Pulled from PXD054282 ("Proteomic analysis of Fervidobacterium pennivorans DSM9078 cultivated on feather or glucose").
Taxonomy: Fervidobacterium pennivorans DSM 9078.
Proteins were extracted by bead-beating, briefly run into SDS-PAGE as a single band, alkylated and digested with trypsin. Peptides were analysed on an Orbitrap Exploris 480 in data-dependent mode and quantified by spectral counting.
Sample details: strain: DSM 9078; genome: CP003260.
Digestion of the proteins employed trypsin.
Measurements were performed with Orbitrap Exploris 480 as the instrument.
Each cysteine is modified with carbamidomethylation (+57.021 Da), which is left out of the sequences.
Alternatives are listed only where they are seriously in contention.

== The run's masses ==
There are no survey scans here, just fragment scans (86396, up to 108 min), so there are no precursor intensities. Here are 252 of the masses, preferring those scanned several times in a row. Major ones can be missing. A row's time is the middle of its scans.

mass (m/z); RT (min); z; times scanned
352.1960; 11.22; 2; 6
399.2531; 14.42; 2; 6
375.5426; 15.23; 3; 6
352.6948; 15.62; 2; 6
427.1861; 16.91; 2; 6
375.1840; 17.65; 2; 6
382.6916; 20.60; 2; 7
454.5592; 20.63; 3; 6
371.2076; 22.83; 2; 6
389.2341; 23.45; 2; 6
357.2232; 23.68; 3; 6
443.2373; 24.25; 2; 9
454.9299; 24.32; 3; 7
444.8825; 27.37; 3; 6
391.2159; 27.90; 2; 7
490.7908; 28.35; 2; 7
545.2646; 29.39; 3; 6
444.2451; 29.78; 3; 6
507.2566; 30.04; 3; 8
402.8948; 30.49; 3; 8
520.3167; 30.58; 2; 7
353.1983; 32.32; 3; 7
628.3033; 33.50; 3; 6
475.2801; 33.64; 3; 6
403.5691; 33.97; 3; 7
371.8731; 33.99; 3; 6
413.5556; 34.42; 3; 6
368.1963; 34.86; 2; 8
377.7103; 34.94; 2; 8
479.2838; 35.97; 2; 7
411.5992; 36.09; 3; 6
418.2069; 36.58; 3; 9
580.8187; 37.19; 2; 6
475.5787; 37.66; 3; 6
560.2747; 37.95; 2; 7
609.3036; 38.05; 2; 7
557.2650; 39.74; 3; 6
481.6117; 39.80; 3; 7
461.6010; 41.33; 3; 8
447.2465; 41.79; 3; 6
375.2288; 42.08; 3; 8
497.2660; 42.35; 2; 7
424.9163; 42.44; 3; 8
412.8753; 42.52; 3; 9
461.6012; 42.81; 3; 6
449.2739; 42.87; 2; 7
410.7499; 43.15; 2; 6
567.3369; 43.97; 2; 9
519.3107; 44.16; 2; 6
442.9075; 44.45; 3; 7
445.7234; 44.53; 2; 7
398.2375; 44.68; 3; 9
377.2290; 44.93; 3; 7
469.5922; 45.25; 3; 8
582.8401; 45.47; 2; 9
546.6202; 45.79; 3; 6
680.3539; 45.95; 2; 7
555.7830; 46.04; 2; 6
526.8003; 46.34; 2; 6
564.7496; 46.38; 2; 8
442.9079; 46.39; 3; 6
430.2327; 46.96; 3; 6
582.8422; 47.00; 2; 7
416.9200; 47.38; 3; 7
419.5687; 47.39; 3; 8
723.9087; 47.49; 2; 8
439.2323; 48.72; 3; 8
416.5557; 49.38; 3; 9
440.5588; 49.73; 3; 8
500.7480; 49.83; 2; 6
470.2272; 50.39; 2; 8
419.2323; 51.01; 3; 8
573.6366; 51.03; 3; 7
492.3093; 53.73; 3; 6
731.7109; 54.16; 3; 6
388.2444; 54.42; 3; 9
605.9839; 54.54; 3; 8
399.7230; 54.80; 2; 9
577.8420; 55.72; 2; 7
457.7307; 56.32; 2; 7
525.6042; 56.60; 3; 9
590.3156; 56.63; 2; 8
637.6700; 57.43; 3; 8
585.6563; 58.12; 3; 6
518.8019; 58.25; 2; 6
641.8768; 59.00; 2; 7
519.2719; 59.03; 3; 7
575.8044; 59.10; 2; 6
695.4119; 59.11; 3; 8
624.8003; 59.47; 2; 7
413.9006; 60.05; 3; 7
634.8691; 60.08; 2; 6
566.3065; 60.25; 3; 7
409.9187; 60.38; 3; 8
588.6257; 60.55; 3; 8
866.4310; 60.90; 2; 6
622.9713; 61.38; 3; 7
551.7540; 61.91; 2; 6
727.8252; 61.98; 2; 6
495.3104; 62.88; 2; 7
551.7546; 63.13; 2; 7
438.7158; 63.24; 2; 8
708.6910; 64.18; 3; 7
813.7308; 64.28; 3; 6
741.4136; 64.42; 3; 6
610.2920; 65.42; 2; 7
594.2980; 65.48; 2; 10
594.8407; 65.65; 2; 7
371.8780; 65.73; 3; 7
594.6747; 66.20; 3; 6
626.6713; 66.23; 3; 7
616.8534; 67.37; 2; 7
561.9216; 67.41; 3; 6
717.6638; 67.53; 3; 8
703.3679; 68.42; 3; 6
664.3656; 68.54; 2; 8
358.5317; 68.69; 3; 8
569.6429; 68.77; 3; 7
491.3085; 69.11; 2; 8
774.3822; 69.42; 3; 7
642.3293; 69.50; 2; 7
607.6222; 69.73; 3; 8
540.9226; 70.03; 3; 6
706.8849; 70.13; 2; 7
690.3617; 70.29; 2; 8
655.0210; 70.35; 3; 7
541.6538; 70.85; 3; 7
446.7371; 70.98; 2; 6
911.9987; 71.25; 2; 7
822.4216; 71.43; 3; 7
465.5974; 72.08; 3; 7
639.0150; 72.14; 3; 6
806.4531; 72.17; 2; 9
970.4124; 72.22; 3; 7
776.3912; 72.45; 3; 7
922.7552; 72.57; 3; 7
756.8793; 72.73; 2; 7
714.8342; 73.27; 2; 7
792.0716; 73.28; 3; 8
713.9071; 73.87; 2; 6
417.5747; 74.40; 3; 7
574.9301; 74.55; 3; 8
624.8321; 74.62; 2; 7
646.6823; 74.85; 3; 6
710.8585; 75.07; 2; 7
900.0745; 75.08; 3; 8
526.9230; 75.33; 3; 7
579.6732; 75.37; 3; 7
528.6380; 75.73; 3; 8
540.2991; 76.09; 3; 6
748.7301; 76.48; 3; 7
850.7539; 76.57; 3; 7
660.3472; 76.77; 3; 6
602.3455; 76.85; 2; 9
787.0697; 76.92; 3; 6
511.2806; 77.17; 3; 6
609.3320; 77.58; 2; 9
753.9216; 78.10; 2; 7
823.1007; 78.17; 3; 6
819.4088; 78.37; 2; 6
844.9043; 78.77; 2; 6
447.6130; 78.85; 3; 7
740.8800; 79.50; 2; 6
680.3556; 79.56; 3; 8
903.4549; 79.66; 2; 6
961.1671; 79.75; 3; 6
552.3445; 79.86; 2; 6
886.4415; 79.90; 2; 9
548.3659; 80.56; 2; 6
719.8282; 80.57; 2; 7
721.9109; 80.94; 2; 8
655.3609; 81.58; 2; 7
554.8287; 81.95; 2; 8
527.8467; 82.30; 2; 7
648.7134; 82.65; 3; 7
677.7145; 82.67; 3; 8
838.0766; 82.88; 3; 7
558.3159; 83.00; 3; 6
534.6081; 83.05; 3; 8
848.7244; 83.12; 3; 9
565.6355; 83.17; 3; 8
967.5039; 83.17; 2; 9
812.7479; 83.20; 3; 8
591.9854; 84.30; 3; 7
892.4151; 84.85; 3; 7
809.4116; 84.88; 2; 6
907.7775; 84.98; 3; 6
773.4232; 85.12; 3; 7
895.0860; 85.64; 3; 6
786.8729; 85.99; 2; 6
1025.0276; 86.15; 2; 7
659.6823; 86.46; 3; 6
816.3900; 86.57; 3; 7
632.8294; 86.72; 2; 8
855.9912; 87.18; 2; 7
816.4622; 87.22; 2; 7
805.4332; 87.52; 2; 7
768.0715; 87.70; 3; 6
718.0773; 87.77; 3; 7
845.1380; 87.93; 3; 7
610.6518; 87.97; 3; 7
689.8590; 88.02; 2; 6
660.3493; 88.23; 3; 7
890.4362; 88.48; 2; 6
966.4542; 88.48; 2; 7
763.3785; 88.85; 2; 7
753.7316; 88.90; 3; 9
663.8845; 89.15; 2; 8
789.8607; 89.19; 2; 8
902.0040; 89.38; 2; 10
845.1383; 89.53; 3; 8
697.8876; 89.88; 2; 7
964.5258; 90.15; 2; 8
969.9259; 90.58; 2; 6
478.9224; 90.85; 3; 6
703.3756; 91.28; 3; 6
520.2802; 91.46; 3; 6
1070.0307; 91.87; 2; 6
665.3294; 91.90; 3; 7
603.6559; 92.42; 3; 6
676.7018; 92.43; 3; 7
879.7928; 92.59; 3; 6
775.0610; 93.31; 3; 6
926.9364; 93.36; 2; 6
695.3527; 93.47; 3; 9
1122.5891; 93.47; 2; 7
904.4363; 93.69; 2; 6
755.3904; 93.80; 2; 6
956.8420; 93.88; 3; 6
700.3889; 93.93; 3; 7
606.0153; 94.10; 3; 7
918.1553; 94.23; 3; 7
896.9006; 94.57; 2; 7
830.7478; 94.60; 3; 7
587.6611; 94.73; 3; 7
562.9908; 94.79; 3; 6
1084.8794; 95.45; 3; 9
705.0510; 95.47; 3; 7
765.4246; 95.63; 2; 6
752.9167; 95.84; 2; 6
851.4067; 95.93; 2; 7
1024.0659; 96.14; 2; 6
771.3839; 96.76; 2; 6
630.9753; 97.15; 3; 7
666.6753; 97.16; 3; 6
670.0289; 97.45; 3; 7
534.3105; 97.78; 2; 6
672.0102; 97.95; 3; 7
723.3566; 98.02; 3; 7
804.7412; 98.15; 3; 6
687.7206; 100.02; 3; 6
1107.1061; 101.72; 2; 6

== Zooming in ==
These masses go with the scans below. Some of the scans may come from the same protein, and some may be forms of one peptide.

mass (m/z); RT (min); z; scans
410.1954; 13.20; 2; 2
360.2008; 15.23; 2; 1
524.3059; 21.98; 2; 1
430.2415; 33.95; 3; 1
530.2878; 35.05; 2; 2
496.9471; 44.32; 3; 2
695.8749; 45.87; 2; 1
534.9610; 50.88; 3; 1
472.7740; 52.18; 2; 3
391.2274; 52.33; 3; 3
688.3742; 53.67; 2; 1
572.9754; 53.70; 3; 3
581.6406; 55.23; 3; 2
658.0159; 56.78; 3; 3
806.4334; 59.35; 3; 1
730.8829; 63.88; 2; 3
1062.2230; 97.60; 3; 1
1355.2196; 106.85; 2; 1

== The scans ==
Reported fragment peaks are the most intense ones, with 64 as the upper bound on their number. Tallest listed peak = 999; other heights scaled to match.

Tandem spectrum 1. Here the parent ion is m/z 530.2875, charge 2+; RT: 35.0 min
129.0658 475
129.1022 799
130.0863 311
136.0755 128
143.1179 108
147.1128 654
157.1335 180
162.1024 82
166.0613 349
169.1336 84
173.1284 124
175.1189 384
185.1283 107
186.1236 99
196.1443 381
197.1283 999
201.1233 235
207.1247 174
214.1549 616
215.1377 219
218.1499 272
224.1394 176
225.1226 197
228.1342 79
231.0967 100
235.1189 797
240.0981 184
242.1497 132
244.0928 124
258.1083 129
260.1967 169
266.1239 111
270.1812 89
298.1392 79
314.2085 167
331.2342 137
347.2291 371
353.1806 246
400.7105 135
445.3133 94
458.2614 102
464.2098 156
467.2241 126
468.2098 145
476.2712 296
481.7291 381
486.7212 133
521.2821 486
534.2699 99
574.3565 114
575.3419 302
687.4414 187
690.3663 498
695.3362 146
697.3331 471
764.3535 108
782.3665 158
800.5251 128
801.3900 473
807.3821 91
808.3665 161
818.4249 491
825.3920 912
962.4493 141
Proposed peptide: QIQDVESLK
P(correct): 0.99
Protein: S-layer protein (Ferpe_1133, H9UCJ1)
Fragment ions:
129.10  y1-H2O
130.09  y1-NH3
147.11  y1
214.15  a2
224.14  b2-H2O
225.12  b2-NH3
242.15  b2
260.20  y2
347.23  y3
353.18  b3-NH3
400.71  y7-H2O^2
458.26  y4-H2O
467.22  b4-H2O
468.21  b4-NH3
476.27  y4
521.28  parent-H2O^2
575.34  y5
690.37  y6
695.34  b6-H2O
782.37  b7-H2O
818.42  y7

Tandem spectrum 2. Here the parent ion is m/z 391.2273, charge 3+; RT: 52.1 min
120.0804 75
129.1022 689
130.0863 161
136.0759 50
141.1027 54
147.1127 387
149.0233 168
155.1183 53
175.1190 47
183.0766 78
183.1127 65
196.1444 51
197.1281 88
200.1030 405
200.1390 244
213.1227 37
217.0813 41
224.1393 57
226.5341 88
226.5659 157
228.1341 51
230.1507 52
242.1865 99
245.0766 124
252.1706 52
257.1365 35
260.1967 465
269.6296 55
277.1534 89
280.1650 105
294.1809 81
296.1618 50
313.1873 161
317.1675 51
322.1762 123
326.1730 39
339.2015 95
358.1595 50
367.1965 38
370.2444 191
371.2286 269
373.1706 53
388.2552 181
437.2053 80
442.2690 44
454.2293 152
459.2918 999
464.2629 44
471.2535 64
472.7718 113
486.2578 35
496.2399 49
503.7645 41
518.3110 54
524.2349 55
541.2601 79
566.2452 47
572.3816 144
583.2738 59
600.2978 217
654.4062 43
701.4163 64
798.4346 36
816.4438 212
Proposed peptide: NLKDELAQLK
P(correct): 0.99
Protein: S-layer protein (Ferpe_1133, H9UCJ1)
Fragment ions:
129.10  y1-H2O
130.09  y1-NH3
147.11  y1
200.10  int. AQ
200.14  a2
217.08  int. DE-CO
228.13  b2
230.15  y4^2
242.19  y2-H2O
245.08  int. DE
260.20  y2
313.19  int. LAQ
339.20  b3-NH3
358.16  int. DEL
370.24  y3-H2O
371.23  y3-NH3
373.17  int. KDE
388.26  y3
442.27  y4-NH3
454.23  b4-NH3
459.29  y4
464.26  y8-NH3^2
471.25  b4
472.77  y8^2
486.26  int. LKDE
572.38  y5
583.27  b5-NH3
600.30  b5
701.42  y6
798.43  y7-H2O
816.44  y7

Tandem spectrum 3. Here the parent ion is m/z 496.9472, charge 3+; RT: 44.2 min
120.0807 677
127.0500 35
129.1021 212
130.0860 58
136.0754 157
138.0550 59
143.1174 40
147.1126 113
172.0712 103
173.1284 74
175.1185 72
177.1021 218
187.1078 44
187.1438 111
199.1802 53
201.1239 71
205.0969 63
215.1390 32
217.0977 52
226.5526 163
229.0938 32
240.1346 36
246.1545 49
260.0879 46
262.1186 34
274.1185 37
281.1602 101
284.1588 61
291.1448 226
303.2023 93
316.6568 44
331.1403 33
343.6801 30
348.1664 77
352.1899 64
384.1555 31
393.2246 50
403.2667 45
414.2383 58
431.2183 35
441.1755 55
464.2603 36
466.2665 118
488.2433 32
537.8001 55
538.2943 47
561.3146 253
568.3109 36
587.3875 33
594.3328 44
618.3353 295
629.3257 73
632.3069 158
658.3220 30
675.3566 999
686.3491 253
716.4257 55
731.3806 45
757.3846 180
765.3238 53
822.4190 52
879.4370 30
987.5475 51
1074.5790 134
Proposed peptide: ISTLSGDVEALKQK
P(correct): 0.90
Protein: S-layer protein (Ferpe_1133, H9UCJ1)
Fragment ions:
129.10  y1-H2O
130.09  y1-NH3
147.11  y1
173.13  a2
201.12  b2
284.16  b3-H2O
403.27  y3
587.39  y5
594.33  y11^2
716.43  y6
987.55  y9
1074.58  y10

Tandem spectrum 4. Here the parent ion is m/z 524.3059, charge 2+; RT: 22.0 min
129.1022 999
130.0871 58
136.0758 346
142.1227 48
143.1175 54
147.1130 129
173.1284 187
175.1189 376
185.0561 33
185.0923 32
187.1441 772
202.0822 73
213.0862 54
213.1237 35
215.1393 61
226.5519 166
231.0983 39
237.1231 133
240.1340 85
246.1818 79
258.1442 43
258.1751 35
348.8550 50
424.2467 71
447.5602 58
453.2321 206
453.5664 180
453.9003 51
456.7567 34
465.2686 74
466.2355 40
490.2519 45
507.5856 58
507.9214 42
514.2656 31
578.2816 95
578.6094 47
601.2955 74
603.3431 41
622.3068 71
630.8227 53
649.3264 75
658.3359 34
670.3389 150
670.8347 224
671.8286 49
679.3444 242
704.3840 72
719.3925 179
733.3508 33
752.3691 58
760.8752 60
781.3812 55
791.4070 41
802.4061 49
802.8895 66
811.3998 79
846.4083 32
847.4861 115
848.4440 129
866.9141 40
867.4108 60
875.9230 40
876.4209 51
Proposed peptide: SLKSEVTGVK
P(correct): 0.65
Protein: S-layer protein (Ferpe_1133, H9UCJ1), if the peptide is right
Fragment ions:
129.10  y1-H2O
130.09  y1-NH3
147.11  y1
173.13  a2
246.18  y2
424.25  y8^2
719.39  y7
847.49  y8

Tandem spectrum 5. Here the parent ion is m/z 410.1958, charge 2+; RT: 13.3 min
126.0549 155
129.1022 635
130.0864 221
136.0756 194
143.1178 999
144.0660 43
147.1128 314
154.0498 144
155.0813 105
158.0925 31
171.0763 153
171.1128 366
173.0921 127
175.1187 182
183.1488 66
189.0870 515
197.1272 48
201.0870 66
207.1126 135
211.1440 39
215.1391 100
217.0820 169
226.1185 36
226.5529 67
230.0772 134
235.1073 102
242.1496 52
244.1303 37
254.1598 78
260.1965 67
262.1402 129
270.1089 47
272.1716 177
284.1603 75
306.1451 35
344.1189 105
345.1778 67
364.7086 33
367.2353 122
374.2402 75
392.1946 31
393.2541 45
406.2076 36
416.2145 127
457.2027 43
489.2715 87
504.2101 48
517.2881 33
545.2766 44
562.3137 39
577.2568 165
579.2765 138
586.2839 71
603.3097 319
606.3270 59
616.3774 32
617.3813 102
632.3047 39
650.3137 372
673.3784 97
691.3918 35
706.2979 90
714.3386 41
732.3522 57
Proposed peptide: SENDNLK
P(correct): 0.95
Protein: S-layer protein (Ferpe_1133, H9UCJ1)
Fragment ions:
129.10  y1-H2O
130.09  y1-NH3
147.11  y1
189.09  a2
217.08  b2
260.20  y2
344.12  int. NDN
374.24  y3
457.20  int. NDNL
489.27  y4
586.28  y5-NH3
603.31  y5
714.34  y6-H2O
732.35  y6

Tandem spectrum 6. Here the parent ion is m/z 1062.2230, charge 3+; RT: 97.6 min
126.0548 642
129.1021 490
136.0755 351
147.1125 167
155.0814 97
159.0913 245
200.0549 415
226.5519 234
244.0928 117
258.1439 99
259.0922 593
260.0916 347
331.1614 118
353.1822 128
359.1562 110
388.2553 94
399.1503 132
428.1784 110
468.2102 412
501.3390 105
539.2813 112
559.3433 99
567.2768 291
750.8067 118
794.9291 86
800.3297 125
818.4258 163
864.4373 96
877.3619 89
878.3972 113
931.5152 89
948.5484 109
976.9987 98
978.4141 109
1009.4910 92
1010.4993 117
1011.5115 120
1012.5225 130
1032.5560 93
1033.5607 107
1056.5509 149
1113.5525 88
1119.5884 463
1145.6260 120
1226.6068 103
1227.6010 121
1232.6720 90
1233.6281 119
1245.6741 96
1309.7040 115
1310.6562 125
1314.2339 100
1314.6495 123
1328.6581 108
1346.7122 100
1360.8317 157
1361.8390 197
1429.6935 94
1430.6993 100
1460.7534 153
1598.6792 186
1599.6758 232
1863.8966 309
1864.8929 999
Proposed peptide: [Gln->pyro-Glu]-QIQDVESLKSEVTGVKNNISTLSGDVEALK
P(correct): 0.90
Protein: S-layer protein (Ferpe_1133, H9UCJ1)
Fragment ions:
129.10  y1-H2O
147.11  y1
258.14  int. VTG
353.18  b3
359.16  int. SGDV
468.21  b4
539.28  a5
559.34  y5
567.28  b5
794.93  y15^2
818.43  y8
931.52  y9
977.00  b18^2
1032.56  y10
1033.56  y10 isotope
1056.55  parent-NH3^3
1119.59  y11
1232.67  y12
1309.70  y25^2
1346.71  y13
1460.75  y14

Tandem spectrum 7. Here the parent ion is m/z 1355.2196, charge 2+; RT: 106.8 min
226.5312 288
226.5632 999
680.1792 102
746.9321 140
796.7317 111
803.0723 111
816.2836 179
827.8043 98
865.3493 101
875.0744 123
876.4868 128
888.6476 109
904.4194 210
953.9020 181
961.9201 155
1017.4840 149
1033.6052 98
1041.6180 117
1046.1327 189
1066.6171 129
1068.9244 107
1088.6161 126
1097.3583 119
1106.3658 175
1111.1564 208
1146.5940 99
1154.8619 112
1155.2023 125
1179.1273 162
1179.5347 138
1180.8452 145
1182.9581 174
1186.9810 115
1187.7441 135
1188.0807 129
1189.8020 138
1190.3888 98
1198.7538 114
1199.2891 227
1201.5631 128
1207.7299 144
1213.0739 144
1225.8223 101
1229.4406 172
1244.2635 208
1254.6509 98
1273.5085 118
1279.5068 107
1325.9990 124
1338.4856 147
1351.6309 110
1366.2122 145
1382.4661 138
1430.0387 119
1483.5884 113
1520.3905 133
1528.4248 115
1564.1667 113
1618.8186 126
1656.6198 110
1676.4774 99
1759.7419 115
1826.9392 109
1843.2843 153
Proposed peptide: unassigned

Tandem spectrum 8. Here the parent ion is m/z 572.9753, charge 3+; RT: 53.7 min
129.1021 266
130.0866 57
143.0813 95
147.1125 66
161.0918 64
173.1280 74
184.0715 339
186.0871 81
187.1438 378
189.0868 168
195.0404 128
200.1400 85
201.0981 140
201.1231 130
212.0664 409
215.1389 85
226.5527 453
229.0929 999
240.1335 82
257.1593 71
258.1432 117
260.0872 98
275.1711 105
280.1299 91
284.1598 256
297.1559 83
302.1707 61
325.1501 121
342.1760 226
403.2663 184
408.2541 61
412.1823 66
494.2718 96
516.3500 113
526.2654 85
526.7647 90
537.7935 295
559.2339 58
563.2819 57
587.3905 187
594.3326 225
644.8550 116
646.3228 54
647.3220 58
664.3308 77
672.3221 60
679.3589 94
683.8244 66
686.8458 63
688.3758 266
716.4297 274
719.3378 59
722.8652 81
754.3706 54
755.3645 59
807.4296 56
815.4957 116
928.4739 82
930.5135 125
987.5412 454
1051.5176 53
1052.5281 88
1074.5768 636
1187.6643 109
Against scan 3, the neutral mass is about 228.08 Da heavier. The peaks in common include scan 3's y1, y3, y5, y6, y9, y10 and y11^2.
Proposed peptide: NNISTLSGDVEALKQK
P(correct): 0.99
Protein: S-layer protein (Ferpe_1133, H9UCJ1)
Fragment ions:
129.10  y1-H2O
130.09  y1-NH3
147.11  y1
161.09  int. ST-CO
173.13  int. IS-CO
187.14  int. TL-CO
189.09  int. ST
201.10  a2
201.12  int. IS
212.07  b2-NH3
215.14  int. TL
229.09  b2
257.16  y2-H2O
258.14  y2-NH3
260.09  int. SGD
275.17  y2
284.16  int. IST-H2O
302.17  int. IST
325.15  b3-NH3
342.18  b3
403.27  y3
408.25  y7^2
412.18  b4-NH3
494.27  y9^2
516.35  y4
537.79  y10^2
587.39  y5
594.33  y11^2
644.86  y12^2
679.36  y13-H2O^2
688.38  y13^2
716.43  y6
815.50  y7
930.51  y8
987.54  y9
1074.58  y10
1187.66  y11

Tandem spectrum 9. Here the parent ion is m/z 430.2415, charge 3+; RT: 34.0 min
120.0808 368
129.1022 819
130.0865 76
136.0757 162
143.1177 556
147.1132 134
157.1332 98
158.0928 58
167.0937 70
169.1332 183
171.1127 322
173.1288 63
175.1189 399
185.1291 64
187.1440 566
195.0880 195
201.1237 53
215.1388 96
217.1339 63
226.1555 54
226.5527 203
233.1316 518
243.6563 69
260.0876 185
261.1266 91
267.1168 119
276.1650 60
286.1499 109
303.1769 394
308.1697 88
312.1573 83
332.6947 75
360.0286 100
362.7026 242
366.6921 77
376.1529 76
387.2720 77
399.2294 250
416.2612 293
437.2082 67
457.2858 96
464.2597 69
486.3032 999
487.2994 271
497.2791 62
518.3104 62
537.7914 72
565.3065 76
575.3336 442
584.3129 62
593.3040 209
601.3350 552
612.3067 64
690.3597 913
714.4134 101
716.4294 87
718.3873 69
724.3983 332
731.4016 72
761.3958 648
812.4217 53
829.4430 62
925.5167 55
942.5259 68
Proposed peptide: no confident match

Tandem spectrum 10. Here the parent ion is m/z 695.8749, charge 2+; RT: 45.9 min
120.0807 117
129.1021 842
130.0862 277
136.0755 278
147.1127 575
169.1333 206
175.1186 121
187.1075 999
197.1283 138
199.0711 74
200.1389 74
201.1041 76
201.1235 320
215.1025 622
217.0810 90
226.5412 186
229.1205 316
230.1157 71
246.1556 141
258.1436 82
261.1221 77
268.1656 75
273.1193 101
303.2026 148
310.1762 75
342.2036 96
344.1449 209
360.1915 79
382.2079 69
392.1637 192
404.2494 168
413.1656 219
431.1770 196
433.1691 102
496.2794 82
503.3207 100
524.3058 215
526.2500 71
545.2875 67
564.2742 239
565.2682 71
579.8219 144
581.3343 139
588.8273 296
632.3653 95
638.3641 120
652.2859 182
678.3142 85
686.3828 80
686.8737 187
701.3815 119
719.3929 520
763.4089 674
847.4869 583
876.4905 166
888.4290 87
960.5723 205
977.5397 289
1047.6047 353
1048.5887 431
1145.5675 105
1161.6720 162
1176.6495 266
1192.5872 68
Proposed peptide: DVESLKSEVTGVK
P(correct): 0.99
Protein: S-layer protein (Ferpe_1133, H9UCJ1)
Fragment ions:
129.10  y1-H2O
130.09  y1-NH3
147.11  y1
187.11  a2
199.07  int. ES-H2O
201.12  int. SL
215.10  b2
217.08  int. ES
229.12  int. VE
258.14  int. VTG
303.20  y3
344.14  b3
404.25  y4
413.17  b4-H2O
431.18  b4
503.32  y5
524.31  y10^2
526.25  b5-H2O
579.82  y11-H2O^2
588.83  y11^2
632.37  y6
638.36  y12^2
686.87  parent-H2O^2
701.38  y7-H2O
719.39  y7
847.49  y8
888.43  b8
960.57  y9
1047.60  y10
1145.57  b11
1176.65  y11

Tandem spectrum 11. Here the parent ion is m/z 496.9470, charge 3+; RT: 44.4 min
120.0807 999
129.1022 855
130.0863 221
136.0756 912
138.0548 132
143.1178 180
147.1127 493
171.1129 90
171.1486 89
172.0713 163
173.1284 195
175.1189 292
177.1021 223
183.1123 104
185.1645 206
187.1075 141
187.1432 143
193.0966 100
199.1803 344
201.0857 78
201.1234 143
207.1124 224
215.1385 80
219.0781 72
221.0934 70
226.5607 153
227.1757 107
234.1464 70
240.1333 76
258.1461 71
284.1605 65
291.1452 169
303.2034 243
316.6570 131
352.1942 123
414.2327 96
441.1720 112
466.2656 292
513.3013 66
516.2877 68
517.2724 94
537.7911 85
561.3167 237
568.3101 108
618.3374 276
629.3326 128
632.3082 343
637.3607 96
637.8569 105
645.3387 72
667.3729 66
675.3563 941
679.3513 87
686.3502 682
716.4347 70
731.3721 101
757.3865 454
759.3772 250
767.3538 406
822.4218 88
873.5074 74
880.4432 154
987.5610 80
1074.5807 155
Same precursor as scan 3 and at about the same time. Recurring here: that scan's b2, y1, y6, y9 and y10.
Proposed peptide: ISTLSGDVEALKQK
P(correct): 0.90
Protein: S-layer protein (Ferpe_1133, H9UCJ1)
Fragment ions:
129.10  y1-H2O
130.09  y1-NH3
147.11  y1
173.13  a2
183.11  b2-H2O
201.12  b2
258.15  y2-NH3
284.16  b3-H2O
537.79  y10^2
716.43  y6
987.56  y9
1074.58  y10

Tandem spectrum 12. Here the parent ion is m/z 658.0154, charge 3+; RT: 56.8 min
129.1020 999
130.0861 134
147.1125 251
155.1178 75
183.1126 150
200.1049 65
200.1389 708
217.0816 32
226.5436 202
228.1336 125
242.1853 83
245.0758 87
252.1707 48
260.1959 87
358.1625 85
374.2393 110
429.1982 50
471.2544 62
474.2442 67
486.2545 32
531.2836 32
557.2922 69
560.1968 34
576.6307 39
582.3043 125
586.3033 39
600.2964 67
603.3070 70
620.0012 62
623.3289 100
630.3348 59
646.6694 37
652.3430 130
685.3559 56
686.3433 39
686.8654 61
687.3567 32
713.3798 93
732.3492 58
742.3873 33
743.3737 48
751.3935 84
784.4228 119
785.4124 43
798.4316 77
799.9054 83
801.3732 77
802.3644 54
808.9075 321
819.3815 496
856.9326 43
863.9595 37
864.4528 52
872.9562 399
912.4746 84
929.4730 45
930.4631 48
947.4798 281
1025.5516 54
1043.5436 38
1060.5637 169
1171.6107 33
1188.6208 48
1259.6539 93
Against scan 2, the neutral mass is about 800.36 Da heavier. The peaks in common include scan 2's b2, b4, b5, y1 and y2. Shifted by that mass, divided by the ion's charge: that scan's y3 to 1188.62 (y10 here), y4 to 1259.65 (y11 here), y4^2 to 630.33 (y11^2 here), y8^2 to 872.96 (y15^2 here).
Proposed peptide: NLKDELAQLKSENDNLK
P(correct): 0.99
Protein: S-layer protein (Ferpe_1133, H9UCJ1)
Fragment ions:
129.10  y1-H2O
130.09  y1-NH3
147.11  y1
200.14  a2
217.08  int. SE
228.13  b2
242.19  y2-H2O
245.08  int. DE
260.20  y2
358.16  y6-NH3^2
374.24  y3
429.20  int. DELA
471.25  b4
474.24  y8^2
486.25  int. LKDE
582.30  y15^3
586.30  y10-NH3^2
600.30  b5
603.31  y5
620.00  y16^3
630.33  y11^2
652.34  parent-NH3^3
686.87  y12^2
713.38  b6
732.35  y6
742.39  b13^2
751.39  y13^2
784.42  b7
799.91  b14^2
801.37  y7-H2O
802.36  y7-NH3
808.91  y14^2
819.38  y7
856.93  b15^2
872.96  y15^2
912.47  b8
929.47  y8-H2O
947.48  y8
1025.55  b9
1043.54  y9-NH3
1060.56  y9
1188.62  y10
1259.65  y11

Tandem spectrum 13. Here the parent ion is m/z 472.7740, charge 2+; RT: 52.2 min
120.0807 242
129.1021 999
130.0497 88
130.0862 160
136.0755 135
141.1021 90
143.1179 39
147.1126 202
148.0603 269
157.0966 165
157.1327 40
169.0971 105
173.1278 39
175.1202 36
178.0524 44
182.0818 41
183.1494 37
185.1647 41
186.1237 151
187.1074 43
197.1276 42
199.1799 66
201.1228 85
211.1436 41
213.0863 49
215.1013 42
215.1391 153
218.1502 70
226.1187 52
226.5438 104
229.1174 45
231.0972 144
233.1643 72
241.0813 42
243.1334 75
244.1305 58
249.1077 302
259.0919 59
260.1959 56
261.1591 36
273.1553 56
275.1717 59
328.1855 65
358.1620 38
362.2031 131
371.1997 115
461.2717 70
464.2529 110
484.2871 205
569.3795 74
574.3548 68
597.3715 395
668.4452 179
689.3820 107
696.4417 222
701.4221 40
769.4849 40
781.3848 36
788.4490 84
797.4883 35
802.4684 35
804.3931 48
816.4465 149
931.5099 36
Compared with scan 2, this peptide measures about 227.13 Da lighter. Recurring here: that scan's y1, y2, y6 and y7. Shifted by that mass: scan 2's b4 to 244.13 (b2 here).
Proposed peptide: KDELAQLK
P(correct): 0.50
Protein: S-layer protein (Ferpe_1133, H9UCJ1), if the peptide is right
Fragment ions:
129.10  y1-H2O
130.09  y1-NH3
147.11  y1
226.12  b2-H2O
244.13  b2
260.20  y2
464.25  parent-NH3^2
701.42  y6
816.45  y7

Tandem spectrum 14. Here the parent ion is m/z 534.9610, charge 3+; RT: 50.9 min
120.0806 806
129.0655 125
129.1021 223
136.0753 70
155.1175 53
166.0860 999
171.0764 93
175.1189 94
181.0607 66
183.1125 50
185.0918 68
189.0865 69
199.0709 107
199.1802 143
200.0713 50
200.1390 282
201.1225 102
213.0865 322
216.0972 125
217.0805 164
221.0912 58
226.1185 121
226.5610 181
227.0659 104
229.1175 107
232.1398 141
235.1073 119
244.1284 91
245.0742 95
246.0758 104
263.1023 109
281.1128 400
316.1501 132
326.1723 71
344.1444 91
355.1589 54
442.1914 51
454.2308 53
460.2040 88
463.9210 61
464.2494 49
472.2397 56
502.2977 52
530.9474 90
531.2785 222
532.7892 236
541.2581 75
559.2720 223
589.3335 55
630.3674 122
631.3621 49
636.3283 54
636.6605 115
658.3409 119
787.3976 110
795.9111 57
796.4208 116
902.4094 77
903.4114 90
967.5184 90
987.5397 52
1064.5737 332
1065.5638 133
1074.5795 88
Proposed peptide: NISTLSGDVEALKQK
P(correct): 0.60
Protein: S-layer protein (Ferpe_1133, H9UCJ1), if the peptide is right
Fragment ions:
129.10  y1-H2O
200.14  a2
987.54  y9
1074.58  y10

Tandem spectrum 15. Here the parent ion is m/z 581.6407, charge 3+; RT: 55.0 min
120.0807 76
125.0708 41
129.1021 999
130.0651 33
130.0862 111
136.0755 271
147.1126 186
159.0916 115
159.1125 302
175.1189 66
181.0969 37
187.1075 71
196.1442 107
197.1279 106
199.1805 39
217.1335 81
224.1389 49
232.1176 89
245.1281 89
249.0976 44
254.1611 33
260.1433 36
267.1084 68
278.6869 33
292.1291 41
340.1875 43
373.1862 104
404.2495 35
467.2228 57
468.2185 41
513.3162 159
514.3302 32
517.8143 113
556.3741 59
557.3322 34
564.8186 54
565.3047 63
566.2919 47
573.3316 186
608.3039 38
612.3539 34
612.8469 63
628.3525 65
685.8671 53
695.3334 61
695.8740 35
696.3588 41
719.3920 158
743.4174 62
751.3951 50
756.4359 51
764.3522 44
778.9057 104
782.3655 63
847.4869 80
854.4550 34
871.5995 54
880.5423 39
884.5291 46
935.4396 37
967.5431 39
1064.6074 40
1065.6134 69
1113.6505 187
Compared with scan 10, this peptide measures about 352.17 Da heavier. The peaks in common include that scan's y1, y4, y7 and y8.
Proposed peptide: [Gln->pyro-Glu]-QIQDVESLKSEVTGVK
P(correct): 0.90
Protein: S-layer protein (Ferpe_1133, H9UCJ1)
Fragment ions:
129.10  y1-H2O
130.09  y1-NH3
147.11  y1
197.13  a2
404.25  y4
695.87  y13^2
719.39  y7
751.40  y14-NH3^2
847.49  y8

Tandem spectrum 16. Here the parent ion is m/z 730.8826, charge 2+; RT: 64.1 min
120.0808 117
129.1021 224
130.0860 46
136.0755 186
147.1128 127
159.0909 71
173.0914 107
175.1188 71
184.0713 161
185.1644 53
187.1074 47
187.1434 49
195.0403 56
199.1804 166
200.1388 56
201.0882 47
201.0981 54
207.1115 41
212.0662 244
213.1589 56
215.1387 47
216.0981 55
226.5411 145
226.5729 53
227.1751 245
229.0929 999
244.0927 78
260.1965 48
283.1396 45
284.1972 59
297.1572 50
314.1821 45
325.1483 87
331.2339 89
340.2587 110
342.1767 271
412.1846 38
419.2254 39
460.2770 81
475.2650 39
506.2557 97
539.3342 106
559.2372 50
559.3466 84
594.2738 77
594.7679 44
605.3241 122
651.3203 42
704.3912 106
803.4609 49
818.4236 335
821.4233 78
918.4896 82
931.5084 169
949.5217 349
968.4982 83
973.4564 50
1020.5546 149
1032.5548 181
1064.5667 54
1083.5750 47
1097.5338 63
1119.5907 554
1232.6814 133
Against scan 8, the neutral mass is about 256.15 Da lighter. Recurring here: scan 8's b2, b3 and y1. Shifted by that mass: scan 8's y4 to 260.20 (y2 here), y5 to 331.23 (y3 here), y6 to 460.28 (y4 here), y7 to 559.35 (y5 here), y10 to 818.42 (y8 here).
Proposed peptide: NNISTLSGDVEALK
P(correct): 0.99
Protein: S-layer protein (Ferpe_1133, H9UCJ1)
Fragment ions:
129.10  y1-H2O
130.09  y1-NH3
147.11  y1
173.09  int. EA-CO
187.14  int. TL-CO
201.09  int. EA
201.10  a2
212.07  b2-NH3
215.14  int. TL
229.09  b2
260.20  y2
314.18  a3
325.15  b3-NH3
331.23  y3
342.18  b3
412.18  b4-NH3
460.28  y4
559.35  y5
818.42  y8
931.51  y9
1032.55  y10
1119.59  y11
1232.68  y12

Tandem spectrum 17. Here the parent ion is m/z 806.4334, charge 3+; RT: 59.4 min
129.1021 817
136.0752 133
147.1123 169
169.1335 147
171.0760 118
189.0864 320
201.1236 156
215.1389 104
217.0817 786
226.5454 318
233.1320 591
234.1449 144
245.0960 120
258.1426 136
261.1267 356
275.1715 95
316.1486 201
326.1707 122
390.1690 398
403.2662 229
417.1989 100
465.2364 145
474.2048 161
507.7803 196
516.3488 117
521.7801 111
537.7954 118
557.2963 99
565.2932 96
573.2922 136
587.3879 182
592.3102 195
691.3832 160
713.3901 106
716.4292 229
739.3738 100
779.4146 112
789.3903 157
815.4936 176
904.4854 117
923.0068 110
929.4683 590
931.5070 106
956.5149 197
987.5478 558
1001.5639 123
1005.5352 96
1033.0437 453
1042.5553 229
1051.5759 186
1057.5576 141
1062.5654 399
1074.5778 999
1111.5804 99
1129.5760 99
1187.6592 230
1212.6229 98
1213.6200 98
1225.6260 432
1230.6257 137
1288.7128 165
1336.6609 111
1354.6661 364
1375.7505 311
Against scan 8, the neutral mass is about 700.37 Da heavier. Shared peaks include that scan's y4, y5, y6, y7, y9, y10, y10^2 and y11. Moved by the same mass: scan 8's b2 to 929.47 (b9 here), b3 to 1042.56 (b10 here).
Proposed peptide: SEVTGVKNNISTLSGDVEALKQK
P(correct): 0.99
Protein: S-layer protein (Ferpe_1133, H9UCJ1)
Fragment ions:
129.10  y1-H2O
147.11  y1
189.09  a2
201.12  int. VT
215.14  int. TL
217.08  b2
258.14  y2-NH3
275.17  y2
316.15  b3
403.27  y3
417.20  b4
465.24  b9^2
516.35  y4
521.78  b10^2
537.80  y10^2
565.29  b11^2
573.29  b6
587.39  y5
716.43  y6
815.49  y7
923.01  y17^2
929.47  b9
987.55  y9
1042.56  b10
1051.58  y20^2
1057.56  y10-NH3
1074.58  y10
1111.58  b11-H2O
1129.58  b11
1187.66  y11
1212.62  b12-H2O
1213.62  b12-NH3
1230.63  b12
1288.71  y12
1375.75  y13

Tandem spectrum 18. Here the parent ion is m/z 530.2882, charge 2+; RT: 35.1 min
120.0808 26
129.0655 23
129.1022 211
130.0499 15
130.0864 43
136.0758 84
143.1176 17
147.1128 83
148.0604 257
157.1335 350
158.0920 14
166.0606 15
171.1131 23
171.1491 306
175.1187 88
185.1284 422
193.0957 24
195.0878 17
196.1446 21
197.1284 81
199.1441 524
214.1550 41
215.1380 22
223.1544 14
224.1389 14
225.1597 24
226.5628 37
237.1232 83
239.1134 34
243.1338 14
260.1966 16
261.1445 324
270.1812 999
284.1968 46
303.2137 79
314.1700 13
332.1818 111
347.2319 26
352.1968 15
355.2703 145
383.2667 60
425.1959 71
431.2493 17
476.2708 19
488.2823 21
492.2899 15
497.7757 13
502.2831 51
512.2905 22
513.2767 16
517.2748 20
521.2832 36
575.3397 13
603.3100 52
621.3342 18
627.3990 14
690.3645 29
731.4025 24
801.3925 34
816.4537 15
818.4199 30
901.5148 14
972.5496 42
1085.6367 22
The same precursor as scan 1 and at about the same time. Shared peaks include that scan's y1, y2, y3, y4, y5, y6 and y7.
Proposed peptide: QIQDVESLK
P(correct): 0.90
Protein: S-layer protein (Ferpe_1133, H9UCJ1)
Fragment ions:
129.10  y1-H2O
130.09  y1-NH3
147.11  y1
214.16  a2
224.14  b2-H2O
260.20  y2
347.23  y3
352.20  b3-H2O
476.27  y4
521.28  parent-H2O^2
575.34  y5
690.36  y6
801.39  y7-NH3
818.42  y7

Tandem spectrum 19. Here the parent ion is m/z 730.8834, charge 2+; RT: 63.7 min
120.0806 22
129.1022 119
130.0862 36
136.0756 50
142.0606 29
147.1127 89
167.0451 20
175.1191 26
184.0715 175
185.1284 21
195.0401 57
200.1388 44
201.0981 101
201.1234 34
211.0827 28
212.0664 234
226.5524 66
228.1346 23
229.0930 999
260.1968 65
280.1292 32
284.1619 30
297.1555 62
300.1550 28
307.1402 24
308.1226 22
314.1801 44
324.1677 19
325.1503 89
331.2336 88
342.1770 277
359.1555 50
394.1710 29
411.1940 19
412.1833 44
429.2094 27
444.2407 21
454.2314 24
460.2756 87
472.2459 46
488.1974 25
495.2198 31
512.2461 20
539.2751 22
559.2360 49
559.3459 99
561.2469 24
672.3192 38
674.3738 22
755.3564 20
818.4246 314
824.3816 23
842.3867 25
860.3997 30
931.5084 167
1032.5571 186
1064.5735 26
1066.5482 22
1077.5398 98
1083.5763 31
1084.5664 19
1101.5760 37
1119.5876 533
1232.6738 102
Same precursor as scan 16 and at about the same time. Shared peaks include scan 16's y3, y4, y5, y8, y9, y10, y11 and y12.
Proposed peptide: NNISTLSGDVEALK
P(correct): 0.99
Protein: S-layer protein (Ferpe_1133, H9UCJ1)
Fragment ions:
129.10  y1-H2O
130.09  y1-NH3
147.11  y1
185.13  int. AL
200.14  int. NI-CO
201.10  a2
201.12  int. IS
211.08  b2-H2O
212.07  b2-NH3
228.13  int. NI
229.09  b2
260.20  y2
300.16  int. VEA
314.18  a3
324.17  b3-H2O
325.15  b3-NH3
331.23  y3
342.18  b3
359.16  int. SGDV
411.19  b4-H2O
412.18  b4-NH3
429.21  b4
460.28  y4
512.25  b5-H2O
559.35  y5
674.37  y6
818.42  y8
931.51  y9
1032.56  y10
1101.58  y11-H2O
1119.59  y11
1232.67  y12

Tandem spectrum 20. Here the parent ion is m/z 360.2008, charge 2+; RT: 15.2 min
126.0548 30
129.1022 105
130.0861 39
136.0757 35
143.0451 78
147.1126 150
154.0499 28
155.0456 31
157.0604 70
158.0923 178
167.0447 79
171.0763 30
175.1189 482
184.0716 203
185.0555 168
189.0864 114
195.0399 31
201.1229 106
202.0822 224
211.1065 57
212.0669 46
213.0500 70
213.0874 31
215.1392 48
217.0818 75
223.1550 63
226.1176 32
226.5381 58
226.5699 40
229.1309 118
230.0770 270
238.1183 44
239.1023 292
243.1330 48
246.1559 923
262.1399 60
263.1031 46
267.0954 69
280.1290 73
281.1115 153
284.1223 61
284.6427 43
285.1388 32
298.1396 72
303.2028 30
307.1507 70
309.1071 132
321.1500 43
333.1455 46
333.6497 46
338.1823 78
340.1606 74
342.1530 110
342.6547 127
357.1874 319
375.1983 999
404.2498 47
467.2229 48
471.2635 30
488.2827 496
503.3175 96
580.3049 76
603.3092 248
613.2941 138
Compared with scan 10, this peptide measures about 671.35 Da lighter. Shared peaks include that scan's y1, y3, y4 and y5. Shifted by that mass: scan 10's b8 to 217.08 (b2 here).
Proposed peptide: SEVTGVK
P(correct): 0.70
Protein: S-layer protein (Ferpe_1133, H9UCJ1), if the peptide is right
Fragment ions:
129.10  y1-H2O
130.09  y1-NH3
147.11  y1
189.09  a2
217.08  b2
298.14  b3-H2O
303.20  y3
404.25  y4
503.32  y5

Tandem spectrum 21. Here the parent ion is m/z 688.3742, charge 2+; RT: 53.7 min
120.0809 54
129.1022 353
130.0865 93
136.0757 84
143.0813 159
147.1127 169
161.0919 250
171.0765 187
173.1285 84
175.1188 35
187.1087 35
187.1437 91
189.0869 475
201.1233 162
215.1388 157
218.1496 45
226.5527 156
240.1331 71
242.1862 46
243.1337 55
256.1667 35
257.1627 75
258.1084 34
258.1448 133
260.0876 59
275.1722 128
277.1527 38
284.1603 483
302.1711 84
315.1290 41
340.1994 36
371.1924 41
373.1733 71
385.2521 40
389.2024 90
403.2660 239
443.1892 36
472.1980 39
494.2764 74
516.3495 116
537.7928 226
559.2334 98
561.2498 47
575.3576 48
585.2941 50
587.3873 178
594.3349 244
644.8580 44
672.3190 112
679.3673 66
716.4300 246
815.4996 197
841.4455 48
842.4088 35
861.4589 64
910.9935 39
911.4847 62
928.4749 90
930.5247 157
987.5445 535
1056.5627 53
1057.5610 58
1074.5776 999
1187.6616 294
Compared with scan 11, the neutral mass is about 113.09 Da lighter. Recurring here: scan 11's y1, y6, y9, y10 and y10^2.
Proposed peptide: STLSGDVEALKQK
P(correct): 0.99
Protein: S-layer protein (Ferpe_1133, H9UCJ1)
Fragment ions:
129.10  y1-H2O
130.09  y1-NH3
147.11  y1
161.09  a2
171.08  b2-H2O
173.13  int. LS-CO
187.14  int. TL-CO
189.09  b2
201.12  int. LS
215.14  int. TL
242.19  int. LK
257.16  y2-H2O
258.14  y2-NH3
260.09  int. SGD
275.17  y2
284.16  b3-H2O
302.17  b3
371.19  b4-H2O
373.17  int. LSGD
389.20  b4
403.27  y3
494.28  y9^2
516.35  y4
537.79  y10^2
561.25  b6
587.39  y5
594.33  y11^2
644.86  y12^2
679.37  parent-H2O^2
716.43  y6
815.50  y7
930.52  y8
987.54  y9
1056.56  y10-H2O
1057.56  y10-NH3
1074.58  y10
1187.66  y11

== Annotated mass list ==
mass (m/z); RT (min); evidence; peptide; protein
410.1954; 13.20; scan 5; SENDNLK; S-layer protein (H9UCJ1)
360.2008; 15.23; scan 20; SEVTGVK (uncertain); S-layer protein (H9UCJ1), if the peptide is right
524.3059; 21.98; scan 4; SLKSEVTGVK (uncertain); S-layer protein (H9UCJ1), if the peptide is right
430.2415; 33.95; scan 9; not assigned; -
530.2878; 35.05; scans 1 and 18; QIQDVESLK; S-layer protein (H9UCJ1)
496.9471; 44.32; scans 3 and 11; ISTLSGDVEALKQK; S-layer protein (H9UCJ1)
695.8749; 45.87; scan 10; DVESLKSEVTGVK; S-layer protein (H9UCJ1)
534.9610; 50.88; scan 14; NISTLSGDVEALKQK (uncertain); S-layer protein (H9UCJ1), if the peptide is right
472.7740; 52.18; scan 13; KDELAQLK (uncertain); S-layer protein (H9UCJ1), if the peptide is right
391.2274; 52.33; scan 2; NLKDELAQLK; S-layer protein (H9UCJ1)
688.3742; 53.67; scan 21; STLSGDVEALKQK; S-layer protein (H9UCJ1)
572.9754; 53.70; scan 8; NNISTLSGDVEALKQK; S-layer protein (H9UCJ1)
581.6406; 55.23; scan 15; [Gln->pyro-Glu]-QIQDVESLKSEVTGVK; S-layer protein (H9UCJ1)
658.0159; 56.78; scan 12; NLKDELAQLKSENDNLK; S-layer protein (H9UCJ1)
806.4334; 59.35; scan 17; SEVTGVKNNISTLSGDVEALKQK; S-layer protein (H9UCJ1)
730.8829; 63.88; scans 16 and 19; NNISTLSGDVEALK; S-layer protein (H9UCJ1)
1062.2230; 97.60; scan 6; [Gln->pyro-Glu]-QIQDVESLKSEVTGVKNNISTLSGDVEALK; S-layer protein (H9UCJ1)
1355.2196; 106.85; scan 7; not assigned; -

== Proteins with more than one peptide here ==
- Scans 1, 2, 3, 5, 6, 8, 10, 11, 12, 15, 16, 17, 18, 19 and 21: 12 peptides of S-layer protein (Ferpe_1133, H9UCJ1). These scans cover residues 377-408 and 415-431 of its 469 residues. Scans 4, 13, 14 and 20 may belong here too.